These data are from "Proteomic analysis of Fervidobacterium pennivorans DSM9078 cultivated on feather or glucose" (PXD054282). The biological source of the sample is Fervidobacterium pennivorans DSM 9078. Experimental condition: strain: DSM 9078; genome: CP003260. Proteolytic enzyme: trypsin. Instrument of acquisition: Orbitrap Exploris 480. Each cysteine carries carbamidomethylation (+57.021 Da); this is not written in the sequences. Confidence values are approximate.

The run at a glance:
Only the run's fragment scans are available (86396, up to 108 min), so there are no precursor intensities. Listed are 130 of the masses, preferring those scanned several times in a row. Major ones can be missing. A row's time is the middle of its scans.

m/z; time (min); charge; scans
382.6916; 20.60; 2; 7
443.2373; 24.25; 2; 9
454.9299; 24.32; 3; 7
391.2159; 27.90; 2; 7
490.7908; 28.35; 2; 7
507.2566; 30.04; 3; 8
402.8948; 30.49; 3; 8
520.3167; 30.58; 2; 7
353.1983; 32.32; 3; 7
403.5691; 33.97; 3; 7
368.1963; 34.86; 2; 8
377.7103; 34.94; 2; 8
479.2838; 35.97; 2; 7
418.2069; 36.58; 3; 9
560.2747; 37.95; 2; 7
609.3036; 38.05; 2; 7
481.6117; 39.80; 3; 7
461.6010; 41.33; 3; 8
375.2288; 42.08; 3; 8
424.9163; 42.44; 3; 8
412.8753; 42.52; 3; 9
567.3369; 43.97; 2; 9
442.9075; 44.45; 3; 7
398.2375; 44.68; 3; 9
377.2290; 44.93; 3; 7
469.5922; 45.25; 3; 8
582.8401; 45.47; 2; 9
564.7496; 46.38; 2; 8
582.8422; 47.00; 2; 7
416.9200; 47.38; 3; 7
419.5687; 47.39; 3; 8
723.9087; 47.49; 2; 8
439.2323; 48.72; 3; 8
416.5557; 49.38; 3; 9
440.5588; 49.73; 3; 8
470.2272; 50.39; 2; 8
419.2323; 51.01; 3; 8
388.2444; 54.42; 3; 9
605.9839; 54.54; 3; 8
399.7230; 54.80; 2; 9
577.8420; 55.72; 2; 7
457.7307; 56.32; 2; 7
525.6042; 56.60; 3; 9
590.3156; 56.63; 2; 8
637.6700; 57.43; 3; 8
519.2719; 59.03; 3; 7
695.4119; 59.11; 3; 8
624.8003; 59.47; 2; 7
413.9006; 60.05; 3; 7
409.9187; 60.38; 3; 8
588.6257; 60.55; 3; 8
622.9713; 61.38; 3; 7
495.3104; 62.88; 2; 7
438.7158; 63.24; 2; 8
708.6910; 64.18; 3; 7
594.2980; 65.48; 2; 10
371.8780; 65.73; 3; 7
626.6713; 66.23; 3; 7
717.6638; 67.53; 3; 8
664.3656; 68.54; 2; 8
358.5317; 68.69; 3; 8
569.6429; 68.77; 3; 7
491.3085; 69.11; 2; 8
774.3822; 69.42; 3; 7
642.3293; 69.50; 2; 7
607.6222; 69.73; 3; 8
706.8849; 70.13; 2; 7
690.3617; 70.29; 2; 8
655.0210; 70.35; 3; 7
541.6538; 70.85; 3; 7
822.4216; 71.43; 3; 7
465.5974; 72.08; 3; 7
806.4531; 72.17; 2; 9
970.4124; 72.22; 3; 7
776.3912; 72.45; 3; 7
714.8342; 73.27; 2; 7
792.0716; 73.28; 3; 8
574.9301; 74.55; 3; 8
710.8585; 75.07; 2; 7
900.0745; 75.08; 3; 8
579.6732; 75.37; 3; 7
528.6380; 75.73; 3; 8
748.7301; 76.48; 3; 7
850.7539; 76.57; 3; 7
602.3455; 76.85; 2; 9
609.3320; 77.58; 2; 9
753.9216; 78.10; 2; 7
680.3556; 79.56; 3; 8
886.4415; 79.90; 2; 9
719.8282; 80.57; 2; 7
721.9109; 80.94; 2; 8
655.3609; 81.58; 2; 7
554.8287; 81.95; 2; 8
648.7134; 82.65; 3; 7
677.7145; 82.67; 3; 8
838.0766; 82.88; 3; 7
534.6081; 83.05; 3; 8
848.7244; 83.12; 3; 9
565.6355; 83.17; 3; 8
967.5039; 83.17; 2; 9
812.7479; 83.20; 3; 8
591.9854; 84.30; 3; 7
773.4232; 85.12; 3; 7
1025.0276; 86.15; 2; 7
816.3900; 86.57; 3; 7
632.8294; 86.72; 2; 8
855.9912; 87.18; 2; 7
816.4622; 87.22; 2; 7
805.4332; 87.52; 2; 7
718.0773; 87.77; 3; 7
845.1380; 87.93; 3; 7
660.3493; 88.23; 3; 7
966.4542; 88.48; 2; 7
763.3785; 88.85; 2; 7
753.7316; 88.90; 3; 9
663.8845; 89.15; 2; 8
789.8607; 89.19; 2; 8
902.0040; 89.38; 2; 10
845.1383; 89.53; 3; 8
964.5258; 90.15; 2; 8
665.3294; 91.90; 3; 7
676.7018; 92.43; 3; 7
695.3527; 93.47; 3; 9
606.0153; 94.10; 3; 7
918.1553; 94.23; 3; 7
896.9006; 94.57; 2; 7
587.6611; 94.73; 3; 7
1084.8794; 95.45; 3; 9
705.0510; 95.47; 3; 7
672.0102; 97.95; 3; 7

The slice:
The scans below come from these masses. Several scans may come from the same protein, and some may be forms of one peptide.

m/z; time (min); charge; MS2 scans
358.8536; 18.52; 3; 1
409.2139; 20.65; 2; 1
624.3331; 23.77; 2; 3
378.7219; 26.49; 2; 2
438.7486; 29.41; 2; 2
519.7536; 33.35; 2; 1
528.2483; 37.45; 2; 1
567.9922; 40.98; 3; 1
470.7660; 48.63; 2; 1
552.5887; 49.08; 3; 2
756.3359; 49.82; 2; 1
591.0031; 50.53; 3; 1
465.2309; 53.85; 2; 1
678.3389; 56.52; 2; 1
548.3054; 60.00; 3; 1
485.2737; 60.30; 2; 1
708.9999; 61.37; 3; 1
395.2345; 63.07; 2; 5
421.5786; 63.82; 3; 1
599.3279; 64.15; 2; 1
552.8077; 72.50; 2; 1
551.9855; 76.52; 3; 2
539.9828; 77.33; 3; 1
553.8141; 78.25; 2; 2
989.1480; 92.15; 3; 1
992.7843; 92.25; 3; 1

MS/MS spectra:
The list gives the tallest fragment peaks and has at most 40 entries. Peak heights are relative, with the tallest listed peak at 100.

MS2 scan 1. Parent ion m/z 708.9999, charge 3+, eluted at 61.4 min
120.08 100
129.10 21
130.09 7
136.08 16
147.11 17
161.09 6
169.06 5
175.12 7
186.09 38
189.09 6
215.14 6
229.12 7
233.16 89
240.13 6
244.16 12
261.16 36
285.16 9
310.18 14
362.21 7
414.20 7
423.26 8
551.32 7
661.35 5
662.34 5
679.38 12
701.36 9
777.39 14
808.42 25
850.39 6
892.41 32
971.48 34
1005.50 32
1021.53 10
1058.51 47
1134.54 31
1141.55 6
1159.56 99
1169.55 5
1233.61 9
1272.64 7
Putative peptide: AAFTECCQAADKAACLLPK
Conf.: 55%
Close rivals: none in contention
Ions assigned: 120.08 F immonium, 129.10 y1-H2O, 130.09 y1-NH3, 147.11 y1, 244.16 y2

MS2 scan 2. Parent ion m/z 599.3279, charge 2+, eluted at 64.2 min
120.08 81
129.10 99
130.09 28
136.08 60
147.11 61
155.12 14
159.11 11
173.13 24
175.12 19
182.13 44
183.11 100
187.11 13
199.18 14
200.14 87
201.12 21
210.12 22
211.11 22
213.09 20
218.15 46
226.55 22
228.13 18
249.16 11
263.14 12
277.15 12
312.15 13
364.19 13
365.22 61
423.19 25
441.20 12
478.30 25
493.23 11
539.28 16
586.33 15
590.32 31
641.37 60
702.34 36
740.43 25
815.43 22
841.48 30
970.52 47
Putative peptide: QVETVYIFAK
Conf.: 99%
Close rivals: none in contention
Ions assigned: 120.08 F immonium, 129.10 y1-H2O, 130.09 y1-NH3, 136.08 Y immonium, 147.11 y1, 200.14 a2, 201.12 y2-NH3, 210.12 b2-H2O, 211.11 b2-NH3, 218.15 y2, 228.13 b2, 249.16 int(YI-CO), 263.14 int(VY), 277.15 int(YI), 364.19 int(TVY), 365.22 y3, 441.20 b4-NH3, 478.30 y4, 493.23 int(ETVY), 539.28 b5-H2O, 590.32 precursor-H2O++, 641.37 y5, 702.34 b6-H2O, 740.43 y6, 815.43 b7-H2O, 841.48 y7, 970.52 y8

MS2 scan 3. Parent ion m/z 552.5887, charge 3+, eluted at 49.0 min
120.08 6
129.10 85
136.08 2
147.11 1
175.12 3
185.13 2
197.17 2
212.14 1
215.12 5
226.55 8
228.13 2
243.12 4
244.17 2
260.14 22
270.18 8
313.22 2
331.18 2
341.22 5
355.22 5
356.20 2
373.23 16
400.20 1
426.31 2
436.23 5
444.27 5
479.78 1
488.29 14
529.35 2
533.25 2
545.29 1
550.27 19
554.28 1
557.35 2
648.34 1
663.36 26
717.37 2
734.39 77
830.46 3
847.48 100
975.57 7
Putative peptide: HYVPGFENCYIEK
Conf.: 90%
Close rivals: none in contention
Ions assigned: 120.08 F immonium, 129.10 y1-H2O, 136.08 Y immonium, 147.11 y1, 400.20 b3, 554.28 b5

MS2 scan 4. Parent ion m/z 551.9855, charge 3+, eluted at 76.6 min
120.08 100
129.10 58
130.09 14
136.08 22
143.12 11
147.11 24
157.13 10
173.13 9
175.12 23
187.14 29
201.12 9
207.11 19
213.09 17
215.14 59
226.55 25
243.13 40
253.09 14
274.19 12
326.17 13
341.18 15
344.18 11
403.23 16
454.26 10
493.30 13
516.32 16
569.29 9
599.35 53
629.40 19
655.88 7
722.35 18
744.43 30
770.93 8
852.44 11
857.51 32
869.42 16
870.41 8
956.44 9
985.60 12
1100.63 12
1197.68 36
Putative peptide: IETLPDKLDILVER
Conf.: 99%
Close rivals: none in contention
Ions assigned: 175.12 y1, 213.09 int(PD), 215.14 a2, 243.13 b2, 326.17 b3-H2O, 341.18 int(PDK), 344.18 b3, 403.23 y3, 454.26 int(LPDK), 493.30 y8++, 516.32 y4, 599.35 y10++, 629.40 y5, 655.88 y11++, 744.43 y6, 770.93 y13++, 857.51 y7, 985.60 y8, 1100.63 y9, 1197.68 y10

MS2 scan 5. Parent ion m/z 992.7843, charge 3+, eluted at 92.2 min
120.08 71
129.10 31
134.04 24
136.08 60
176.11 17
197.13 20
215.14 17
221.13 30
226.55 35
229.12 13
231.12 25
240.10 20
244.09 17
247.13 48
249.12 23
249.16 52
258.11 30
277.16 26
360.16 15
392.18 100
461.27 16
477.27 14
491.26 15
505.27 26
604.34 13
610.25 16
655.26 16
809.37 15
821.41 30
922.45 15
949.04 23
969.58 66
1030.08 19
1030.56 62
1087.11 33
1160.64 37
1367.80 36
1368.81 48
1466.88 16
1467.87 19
Putative peptide: none found

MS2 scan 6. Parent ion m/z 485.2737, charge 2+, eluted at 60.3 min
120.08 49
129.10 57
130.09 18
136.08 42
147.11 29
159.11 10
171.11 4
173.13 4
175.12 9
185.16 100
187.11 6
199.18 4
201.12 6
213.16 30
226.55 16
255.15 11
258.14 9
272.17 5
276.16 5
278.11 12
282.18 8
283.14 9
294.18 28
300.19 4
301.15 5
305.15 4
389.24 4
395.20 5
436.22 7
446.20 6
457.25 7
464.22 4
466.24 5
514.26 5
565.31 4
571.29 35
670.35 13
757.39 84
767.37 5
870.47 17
Putative peptide: VLSVGGYFK
Conf.: 99%
Close rivals: none in contention
Ions assigned: 120.08 F immonium, 129.10 y1-H2O, 130.09 y1-NH3, 136.08 Y immonium, 147.11 y1, 159.11 int(SV-CO), 173.13 int(LS-CO), 185.16 a2, 187.11 int(SV), 201.12 int(LS), 213.16 b2, 278.11 int(GGY), 282.18 b3-H2O, 294.18 y2, 300.19 b3, 301.15 int(SVGG), 457.25 y3, 514.26 y4, 571.29 y5, 670.35 y6, 757.39 y7, 870.47 y8

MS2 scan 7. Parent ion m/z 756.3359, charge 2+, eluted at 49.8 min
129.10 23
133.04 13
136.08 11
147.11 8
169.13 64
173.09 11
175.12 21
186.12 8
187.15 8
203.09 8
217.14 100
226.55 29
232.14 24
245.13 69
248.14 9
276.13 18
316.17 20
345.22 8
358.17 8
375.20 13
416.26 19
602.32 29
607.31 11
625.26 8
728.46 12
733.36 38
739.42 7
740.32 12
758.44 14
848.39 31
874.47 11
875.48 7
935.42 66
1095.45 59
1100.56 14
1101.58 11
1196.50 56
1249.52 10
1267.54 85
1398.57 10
Putative peptide: IMATCSDMGEAIGR
Conf.: 99%
Close rivals: none in contention
Ions assigned: 133.04 C(cam) immonium, 173.09 int(AT), 175.12 y1, 203.09 int(MA), 217.14 a2, 232.14 y2, 245.13 b2, 316.17 b3, 345.22 y3, 416.26 y4, 602.32 y6, 625.26 y12-H2O++, 733.36 y7, 848.39 y8, 935.42 y9, 1095.45 y10, 1196.50 y11, 1249.52 y12-H2O, 1267.54 y12, 1398.57 y13

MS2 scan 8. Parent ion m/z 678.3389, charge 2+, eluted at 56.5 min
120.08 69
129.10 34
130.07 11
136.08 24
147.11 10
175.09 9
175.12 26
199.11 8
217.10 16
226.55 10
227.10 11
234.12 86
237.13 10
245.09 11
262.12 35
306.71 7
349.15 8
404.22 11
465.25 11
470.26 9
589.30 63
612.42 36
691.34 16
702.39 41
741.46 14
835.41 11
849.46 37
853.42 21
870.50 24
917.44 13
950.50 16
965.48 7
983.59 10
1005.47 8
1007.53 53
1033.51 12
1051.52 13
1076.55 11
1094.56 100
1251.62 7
Putative peptide: NFSGTFLGQSAAR
Conf.: 99%
Close rivals: none in contention
Ions assigned: 120.08 F immonium, 175.12 y1, 234.12 a2, 245.09 b2-NH3, 262.12 b2, 349.15 b3, 404.22 y4, 589.30 y6, 702.39 y7, 849.46 y8, 950.50 y9, 1007.53 y10, 1076.55 y11-H2O, 1094.56 y11
Probably co-isolated: VHIDPEPELTEEEIEQK (3+, m/z 679.00): 147.11 y1, 237.13 b2, 465.25 b4, 691.34 b6, 917.44 b8, 1005.47 y8

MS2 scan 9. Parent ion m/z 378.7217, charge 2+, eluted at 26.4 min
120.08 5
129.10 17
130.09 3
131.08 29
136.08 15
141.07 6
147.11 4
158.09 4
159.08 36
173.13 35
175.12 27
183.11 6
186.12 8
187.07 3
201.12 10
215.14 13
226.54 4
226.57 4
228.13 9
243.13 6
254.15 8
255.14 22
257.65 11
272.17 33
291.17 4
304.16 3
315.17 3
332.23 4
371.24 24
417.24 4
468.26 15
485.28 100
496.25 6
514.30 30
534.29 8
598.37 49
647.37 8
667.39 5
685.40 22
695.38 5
Putative peptide: ASLNVPR
Conf.: 99%
Close rivals: none in contention
Ions assigned: 131.08 a2, 141.07 b2-H2O, 158.09 y1-NH3, 159.08 b2, 173.13 int(SL-CO), 175.12 y1, 183.11 int(SL-H2O), 201.12 int(SL), 228.13 int(LN), 254.15 b3-H2O, 255.14 y2-NH3, 272.17 y2, 291.17 y5-NH3++, 315.17 int(SLN), 371.24 y3, 468.26 y4-NH3, 485.28 y4, 598.37 y5, 667.39 y6-H2O, 685.40 y6

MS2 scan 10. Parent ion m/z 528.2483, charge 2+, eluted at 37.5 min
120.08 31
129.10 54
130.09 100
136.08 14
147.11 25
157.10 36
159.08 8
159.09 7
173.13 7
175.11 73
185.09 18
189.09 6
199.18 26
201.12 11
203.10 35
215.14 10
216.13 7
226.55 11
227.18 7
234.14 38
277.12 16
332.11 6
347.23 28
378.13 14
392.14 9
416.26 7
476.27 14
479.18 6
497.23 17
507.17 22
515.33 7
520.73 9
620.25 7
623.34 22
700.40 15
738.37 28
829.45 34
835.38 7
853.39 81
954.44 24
Putative peptide: TTDDFELSK
Conf.: 75%
Close rivals: TTDDFEISK (25%)
These differ only by I and L, which have the same mass.
Ions assigned under the best match: 120.08 F immonium, 129.10 y1-H2O, 130.09 y1-NH3, 147.11 y1, 173.13 int(LS-CO), 175.11 a2, 185.09 b2-H2O, 201.12 int(LS), 203.10 b2, 216.13 y2-H2O, 234.14 y2, 277.12 int(FE), 332.11 int(TDD), 347.23 y3, 378.13 int(DDF), 392.14 int(DFE), 476.27 y4, 479.18 int(TDDF), 507.17 int(DDFE), 623.34 y5, 738.37 y6, 835.38 y7-H2O, 853.39 y7, 954.44 y8

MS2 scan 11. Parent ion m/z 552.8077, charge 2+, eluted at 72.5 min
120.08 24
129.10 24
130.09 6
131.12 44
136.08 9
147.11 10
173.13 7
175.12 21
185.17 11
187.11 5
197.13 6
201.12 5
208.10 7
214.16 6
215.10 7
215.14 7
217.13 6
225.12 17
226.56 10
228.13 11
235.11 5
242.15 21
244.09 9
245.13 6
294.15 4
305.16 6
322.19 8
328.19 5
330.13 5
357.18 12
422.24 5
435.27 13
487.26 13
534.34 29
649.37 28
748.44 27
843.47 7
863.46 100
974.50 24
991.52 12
Putative peptide: LQDVDVLFR
Conf.: 99%
Close rivals: none in contention
Ions assigned: 120.08 F immonium, 175.12 y1, 187.11 int(DV-CO), 214.16 a2, 215.10 int(DV), 225.12 b2-NH3, 242.15 b2, 244.09 int(QD), 305.16 y2-NH3, 322.19 y2, 328.19 int(DVL), 330.13 int(DVD), 357.18 b3, 435.27 y3, 487.26 y8-H2O++, 534.34 y4, 649.37 y5, 748.44 y6, 863.46 y7, 974.50 y8-NH3, 991.52 y8

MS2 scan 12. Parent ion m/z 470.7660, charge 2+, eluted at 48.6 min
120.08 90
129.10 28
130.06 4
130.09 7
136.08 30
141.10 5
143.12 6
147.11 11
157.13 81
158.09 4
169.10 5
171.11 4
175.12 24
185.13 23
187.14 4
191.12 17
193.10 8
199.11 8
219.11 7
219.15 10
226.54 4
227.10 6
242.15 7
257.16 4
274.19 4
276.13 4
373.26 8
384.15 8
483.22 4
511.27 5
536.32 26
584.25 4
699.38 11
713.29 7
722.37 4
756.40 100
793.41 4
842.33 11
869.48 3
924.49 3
Putative peptide: ALGYYVVR
Conf.: 99%
Close rivals: none in contention
Ions assigned: 136.08 Y immonium, 143.12 int(LG-CO), 157.13 a2, 158.09 y1-NH3, 171.11 int(LG), 175.12 y1, 185.13 b2, 242.15 b3, 257.16 y2-NH3, 274.19 y2, 373.26 y3, 384.15 int(GYY), 483.22 int(GYYV), 536.32 y4, 699.38 y5, 756.40 y6, 869.48 y7

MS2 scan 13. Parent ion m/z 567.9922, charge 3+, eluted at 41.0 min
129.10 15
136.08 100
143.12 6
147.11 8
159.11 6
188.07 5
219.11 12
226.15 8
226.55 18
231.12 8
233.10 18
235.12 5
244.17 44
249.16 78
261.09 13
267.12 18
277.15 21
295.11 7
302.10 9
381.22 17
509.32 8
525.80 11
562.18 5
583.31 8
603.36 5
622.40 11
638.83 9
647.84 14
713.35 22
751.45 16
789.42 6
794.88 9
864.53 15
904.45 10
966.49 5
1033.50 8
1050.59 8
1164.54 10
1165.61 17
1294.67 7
Putative peptide: unassigned
Some peaks fit a peptide that may have been co-isolated: LYMEDGEIELKHPK (3+, m/z 567.95): 147.11 y1, 244.17 y2, 277.15 b2, 381.22 y3, 509.32 y4, 622.40 y5, 751.45 y6, 864.53 y7, 1050.59 y9, 1294.67 y11

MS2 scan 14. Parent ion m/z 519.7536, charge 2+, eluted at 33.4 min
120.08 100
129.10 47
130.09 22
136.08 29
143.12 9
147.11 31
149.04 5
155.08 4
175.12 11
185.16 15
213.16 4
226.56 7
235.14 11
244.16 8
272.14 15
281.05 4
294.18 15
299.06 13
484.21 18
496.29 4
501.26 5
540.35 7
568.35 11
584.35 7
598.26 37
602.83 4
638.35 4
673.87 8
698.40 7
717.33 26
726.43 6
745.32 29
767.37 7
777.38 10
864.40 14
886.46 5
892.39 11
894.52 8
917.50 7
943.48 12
Putative peptide: RDPDNFFK
Conf.: 99%
Close rivals: none in contention
Ions assigned: 120.08 F immonium, 129.10 y1-H2O, 130.09 y1-NH3, 147.11 y1, 272.14 b2, 294.18 y2, 484.21 b4, 598.26 b5, 717.33 a6, 745.32 b6, 767.37 y6, 864.40 a7, 892.39 b7

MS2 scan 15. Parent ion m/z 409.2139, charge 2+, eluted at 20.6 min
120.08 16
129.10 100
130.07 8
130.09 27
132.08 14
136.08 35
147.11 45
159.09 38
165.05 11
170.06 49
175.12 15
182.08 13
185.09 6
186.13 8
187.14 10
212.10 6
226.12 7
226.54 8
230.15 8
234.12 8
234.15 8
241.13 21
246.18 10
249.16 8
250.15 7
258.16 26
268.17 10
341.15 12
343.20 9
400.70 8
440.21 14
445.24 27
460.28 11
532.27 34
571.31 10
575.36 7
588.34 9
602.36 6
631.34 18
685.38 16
Putative peptide: WVSPNSK
Conf.: 99%
Close rivals: none in contention
Ions assigned: 129.10 y1-H2O, 130.09 y1-NH3, 147.11 y1, 159.09 W immonium, 258.16 a2, 400.70 precursor-NH3++, 445.24 y4, 532.27 y5, 631.34 y6

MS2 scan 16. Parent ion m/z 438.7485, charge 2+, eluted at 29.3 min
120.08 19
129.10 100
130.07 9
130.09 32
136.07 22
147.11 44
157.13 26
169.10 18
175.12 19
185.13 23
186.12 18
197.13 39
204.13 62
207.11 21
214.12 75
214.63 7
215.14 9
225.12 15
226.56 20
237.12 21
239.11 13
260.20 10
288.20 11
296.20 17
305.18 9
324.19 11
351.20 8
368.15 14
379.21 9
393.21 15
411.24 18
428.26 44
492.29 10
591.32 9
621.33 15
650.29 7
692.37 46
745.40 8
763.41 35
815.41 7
Putative peptide: IATYPGVR
Conf.: 98%
Close rivals: none in contention
Ions assigned: 136.07 Y immonium, 157.13 a2, 175.12 y1, 185.13 b2, 214.63 y4++, 411.24 y4-NH3, 428.26 y4, 591.32 y5, 692.37 y6, 745.40 y7-H2O, 763.41 y7
Probably co-isolated: KELEGHELFGR (3+, m/z 438.90): 379.21 y3, 492.29 y4, 621.33 y5, 815.41 y7

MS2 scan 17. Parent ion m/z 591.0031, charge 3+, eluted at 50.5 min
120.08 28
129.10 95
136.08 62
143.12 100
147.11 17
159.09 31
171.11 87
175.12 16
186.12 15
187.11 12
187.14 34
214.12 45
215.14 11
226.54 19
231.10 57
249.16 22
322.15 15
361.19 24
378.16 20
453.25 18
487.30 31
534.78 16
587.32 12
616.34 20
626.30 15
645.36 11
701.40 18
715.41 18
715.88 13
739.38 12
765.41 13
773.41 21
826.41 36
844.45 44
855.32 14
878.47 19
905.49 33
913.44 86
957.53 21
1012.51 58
Putative peptide: KLVTDEKIAQELVER
Conf.: 90%
Close rivals: none in contention
Ions assigned: 175.12 y1, 645.36 y5, 715.88 y12++, 765.41 y13++, 773.41 y6, 844.45 y7, 957.53 y8
Probably co-isolated: AVVSSLNAMYK (2+, m/z 591.81): 147.11 y1, 171.11 b2, 626.30 y5, 739.38 y6, 826.41 y7, 913.44 y8, 1012.51 y9

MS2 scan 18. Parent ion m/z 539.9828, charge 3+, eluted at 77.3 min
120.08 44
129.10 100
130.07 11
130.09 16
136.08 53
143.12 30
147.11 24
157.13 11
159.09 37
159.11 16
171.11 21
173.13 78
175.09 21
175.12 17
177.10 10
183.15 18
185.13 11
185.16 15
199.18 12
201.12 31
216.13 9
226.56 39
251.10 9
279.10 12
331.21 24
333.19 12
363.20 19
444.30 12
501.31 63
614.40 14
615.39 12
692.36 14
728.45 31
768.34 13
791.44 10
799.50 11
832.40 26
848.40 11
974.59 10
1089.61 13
Putative peptide: SLISKDFVNLGIVGR
Conf.: 99%
Close rivals: none in contention
Ions assigned: 120.08 F immonium, 173.13 a2, 175.12 y1, 201.12 b2, 331.21 y3, 444.30 y4, 501.31 y5, 614.40 y6, 728.45 y7, 791.44 b7, 974.59 y9, 1089.61 y10

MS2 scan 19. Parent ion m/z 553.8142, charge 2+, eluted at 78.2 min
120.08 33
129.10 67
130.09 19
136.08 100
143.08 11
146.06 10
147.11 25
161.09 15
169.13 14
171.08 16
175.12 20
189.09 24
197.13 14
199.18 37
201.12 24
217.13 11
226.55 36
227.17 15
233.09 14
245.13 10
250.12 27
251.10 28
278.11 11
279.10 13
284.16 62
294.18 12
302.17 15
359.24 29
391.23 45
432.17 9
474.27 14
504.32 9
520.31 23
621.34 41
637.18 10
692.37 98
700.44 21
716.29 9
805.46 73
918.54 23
Putative peptide: STLLAFDIAR
Conf.: 99%
Close rivals: none in contention
Ions assigned: 120.08 F immonium, 161.09 a2, 171.08 b2-H2O, 175.12 y1, 189.09 b2, 199.18 int(LL-CO), 227.17 int(LL), 284.16 b3-H2O, 302.17 b3, 359.24 y3, 474.27 y4, 621.34 y5, 692.37 y6, 805.46 y7, 918.54 y8

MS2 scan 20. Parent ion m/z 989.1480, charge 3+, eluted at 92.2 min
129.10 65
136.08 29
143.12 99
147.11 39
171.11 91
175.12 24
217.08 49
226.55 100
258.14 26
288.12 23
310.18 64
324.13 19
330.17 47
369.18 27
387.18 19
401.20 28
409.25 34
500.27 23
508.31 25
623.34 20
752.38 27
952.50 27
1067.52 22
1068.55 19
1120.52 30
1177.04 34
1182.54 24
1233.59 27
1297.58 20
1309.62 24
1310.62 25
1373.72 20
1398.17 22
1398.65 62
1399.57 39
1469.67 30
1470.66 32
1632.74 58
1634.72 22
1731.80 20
Putative peptide: VASELLNALGEHVYATDDDSIEDVVYK
Conf.: 99%
Close rivals: none in contention
Ions assigned: 129.10 y1-H2O, 136.08 Y immonium, 143.12 a2, 147.11 y1, 171.11 b2, 217.08 int(SE), 258.14 b3, 288.12 int(ASE), 310.18 y2, 324.13 int(GEH), 330.17 int(SEL), 369.18 b4-H2O, 387.18 b4, 401.20 int(ASEL), 409.25 y3, 500.27 b5, 508.31 y4, 623.34 y5, 752.38 y6, 952.50 y8, 1067.52 y9, 1177.04 y21++, 1182.54 y10, 1233.59 y22++, 1297.58 y11, 1398.17 y25++, 1469.67 y13, 1470.66 y13 M+1, 1632.74 y14, 1731.80 y15

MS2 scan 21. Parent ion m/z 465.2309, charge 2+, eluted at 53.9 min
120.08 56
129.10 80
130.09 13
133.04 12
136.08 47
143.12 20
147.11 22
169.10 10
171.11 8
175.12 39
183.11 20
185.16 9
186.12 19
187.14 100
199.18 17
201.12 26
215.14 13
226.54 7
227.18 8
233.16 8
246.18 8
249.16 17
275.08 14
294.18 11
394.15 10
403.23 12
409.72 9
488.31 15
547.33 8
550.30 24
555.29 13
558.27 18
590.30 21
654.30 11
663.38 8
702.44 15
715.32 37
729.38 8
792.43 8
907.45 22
Putative peptide: TLCGGFFK
Conf.: 99%
Close rivals: none in contention
Ions assigned: 120.08 F immonium, 129.10 y1-H2O, 130.09 y1-NH3, 133.04 C(cam) immonium, 147.11 y1, 187.14 a2, 215.14 b2, 275.08 int(CGG), 294.18 y2, 555.29 y5, 715.32 y6
Probably co-isolated: ISGKVDEIFIDR (3+, m/z 464.59): 175.12 y1, 201.12 b2, 403.23 y3, 550.30 y4, 663.38 y5, 729.38 b7, 792.43 y6, 907.45 y7

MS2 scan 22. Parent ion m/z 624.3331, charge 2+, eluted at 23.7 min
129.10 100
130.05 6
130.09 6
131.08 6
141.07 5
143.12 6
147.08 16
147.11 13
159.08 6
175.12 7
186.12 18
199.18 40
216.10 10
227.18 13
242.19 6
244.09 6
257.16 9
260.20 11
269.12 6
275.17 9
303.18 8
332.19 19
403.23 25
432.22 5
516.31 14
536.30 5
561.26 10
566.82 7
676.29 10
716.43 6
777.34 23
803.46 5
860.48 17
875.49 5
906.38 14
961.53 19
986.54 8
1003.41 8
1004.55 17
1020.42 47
Putative peptide: unidentified
Some peaks fit a peptide that may have been co-isolated: LLNETDEEQR (2+, m/z 623.80): 175.12 y1, 227.18 b2, 303.18 y2, 432.22 y3, 561.26 y4, 676.29 y5, 777.34 y6, 906.38 y7, 1020.42 y8

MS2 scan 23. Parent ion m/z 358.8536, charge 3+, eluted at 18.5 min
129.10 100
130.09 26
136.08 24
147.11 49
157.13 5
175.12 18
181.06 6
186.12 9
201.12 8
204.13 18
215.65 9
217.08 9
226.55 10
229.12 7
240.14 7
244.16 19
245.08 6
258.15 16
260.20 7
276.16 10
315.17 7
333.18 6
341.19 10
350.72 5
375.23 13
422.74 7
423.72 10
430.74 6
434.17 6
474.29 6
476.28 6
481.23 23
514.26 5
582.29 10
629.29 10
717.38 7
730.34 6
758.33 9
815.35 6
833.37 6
Putative peptide: LDELRDEGK
Conf.: 90%
Close rivals: none in contention
Ions assigned: 129.10 y1-H2O, 130.09 y1-NH3, 147.11 y1, 186.12 y2-H2O, 201.12 a2, 204.13 y2, 229.12 b2, 315.17 y3-H2O, 333.18 y3, 423.72 y7++, 481.23 y8++, 514.26 int(DELR), 717.38 y6

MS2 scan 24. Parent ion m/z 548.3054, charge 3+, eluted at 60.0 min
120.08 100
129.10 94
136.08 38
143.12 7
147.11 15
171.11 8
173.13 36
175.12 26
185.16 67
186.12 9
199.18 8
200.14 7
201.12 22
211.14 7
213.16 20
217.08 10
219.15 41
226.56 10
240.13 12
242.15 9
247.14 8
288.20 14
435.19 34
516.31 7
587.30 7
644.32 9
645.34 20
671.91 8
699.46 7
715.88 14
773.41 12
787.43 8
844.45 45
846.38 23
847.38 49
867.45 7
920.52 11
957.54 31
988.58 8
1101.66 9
Against scan 17, this peptide measures about 128.09 Da lighter. Recurring here: that scan's y1, y6, y7, y8 and y12++.
Putative peptide: LVTDEKIAQELVER
Conf.: 90%
Close rivals: none in contention
Ions assigned: 175.12 y1, 185.16 a2, 213.16 b2, 516.31 y4, 715.88 y12++, 773.41 y6, 844.45 y7, 957.54 y8

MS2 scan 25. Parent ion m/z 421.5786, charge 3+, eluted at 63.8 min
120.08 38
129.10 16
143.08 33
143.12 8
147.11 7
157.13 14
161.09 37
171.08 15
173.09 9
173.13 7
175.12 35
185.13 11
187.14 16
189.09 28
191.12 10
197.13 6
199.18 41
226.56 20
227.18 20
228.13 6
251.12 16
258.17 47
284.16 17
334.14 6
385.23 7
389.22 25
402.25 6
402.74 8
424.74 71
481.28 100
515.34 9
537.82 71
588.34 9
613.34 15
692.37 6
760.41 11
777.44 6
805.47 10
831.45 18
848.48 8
Compared with scan 19, the neutral mass is about 156.10 Da heavier. Shared peaks include scan 19's b2 and y1. Moved by the same mass: scan 19's y3 to 515.34 (y4 here), y5 to 777.44 (y6 here), y6 to 848.48 (y7 here).
Putative peptide: STLLAFDIARR
Conf.: 99%
Close rivals: none in contention
Ions assigned: 120.08 F immonium, 157.13 int(LA-CO), 161.09 a2, 171.08 b2-H2O, 175.12 y1, 185.13 int(LA), 189.09 b2, 199.18 int(LL-CO), 227.18 int(LL), 258.17 y4++, 284.16 b3-H2O, 334.14 int(AFD), 385.23 y3-NH3, 389.22 y6++, 402.25 y3, 424.74 y7++, 481.28 y8++, 515.34 y4, 537.82 y9++, 588.34 y10++, 613.34 y5-NH3, 760.41 y6-NH3, 777.44 y6, 831.45 y7-NH3, 848.48 y7

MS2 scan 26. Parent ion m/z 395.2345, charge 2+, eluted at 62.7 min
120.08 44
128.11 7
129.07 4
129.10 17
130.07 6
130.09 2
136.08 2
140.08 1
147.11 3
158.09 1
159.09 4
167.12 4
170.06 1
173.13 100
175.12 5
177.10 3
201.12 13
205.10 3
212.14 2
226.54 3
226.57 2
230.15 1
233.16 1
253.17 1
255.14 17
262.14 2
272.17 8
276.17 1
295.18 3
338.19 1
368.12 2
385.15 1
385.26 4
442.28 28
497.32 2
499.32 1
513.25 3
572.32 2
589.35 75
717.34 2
Putative peptide: no confident match

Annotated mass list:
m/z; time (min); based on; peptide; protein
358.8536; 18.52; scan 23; LDELRDEGK; ALB of Homo sapiens, a contaminant
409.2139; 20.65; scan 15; WVSPNSK; FAD binding protein (H9UC81)
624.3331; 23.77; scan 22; unlabelled; -
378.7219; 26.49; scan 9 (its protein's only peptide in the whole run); ASLNVPR; Oxaloacetate decarboxylase, gamma chain (H9UDU1) (rests on one peptide)
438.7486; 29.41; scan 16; IATYPGVR; FAD binding protein (H9UC81)
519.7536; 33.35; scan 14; RDPDNFFK; FAD binding protein (H9UC81)
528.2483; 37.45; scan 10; TTDDFELSK (I or L uncertain); FAD binding protein (H9UC81)
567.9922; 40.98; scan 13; unlabelled; -
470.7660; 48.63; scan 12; ALGYYVVR; CinA-like protein (H9UEC2)
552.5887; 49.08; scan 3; HYVPGFENCYIEK; FAD binding protein (H9UC81)
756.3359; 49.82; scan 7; IMATCSDMGEAIGR; FAD binding protein (H9UC81)
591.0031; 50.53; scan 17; KLVTDEKIAQELVER; CinA-like protein (H9UEC2)
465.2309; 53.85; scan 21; TLCGGFFK; FAD binding protein (H9UC81)
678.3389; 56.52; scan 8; NFSGTFLGQSAAR; FAD binding protein (H9UC81)
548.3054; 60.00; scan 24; LVTDEKIAQELVER; CinA-like protein (H9UEC2)
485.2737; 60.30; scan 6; VLSVGGYFK; FAD binding protein (H9UC81)
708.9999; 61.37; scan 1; AAFTECCQAADKAACLLPK (uncertain); ALB of Homo sapiens, a contaminant, if the peptide is right
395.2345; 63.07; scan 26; unlabelled; -
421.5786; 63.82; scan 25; STLLAFDIARR; CinA-like protein (H9UEC2)
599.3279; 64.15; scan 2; QVETVYIFAK; FAD binding protein (H9UC81)
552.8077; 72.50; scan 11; LQDVDVLFR; FAD binding protein (H9UC81)
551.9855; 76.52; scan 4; IETLPDKLDILVER; CinA-like protein (H9UEC2)
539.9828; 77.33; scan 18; SLISKDFVNLGIVGR; FAD binding protein (H9UC81)
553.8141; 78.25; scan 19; STLLAFDIAR; CinA-like protein (H9UEC2)
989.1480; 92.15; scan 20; VASELLNALGEHVYATDDDSIEDVVYK; CinA-like protein (H9UEC2)
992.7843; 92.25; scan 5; unlabelled; -

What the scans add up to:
- Scans 2, 3, 6, 7, 8, 10, 11, 14, 15, 16, 18 and 21: 12 peptides of FAD binding protein (Ferpe_1015, H9UC81). These scans cover residues 60-67, 97-105, 194-217, 256-264, 272-302 and 365-406 of its 430 residues.
- Scans 4, 12, 17, 19, 20, 24 and 25: 7 peptides of CinA-like protein (Ferpe_1812, H9UEC2). These scans cover residues 32-53, 89-103, 232-258 and 391-401 of its 415 residues.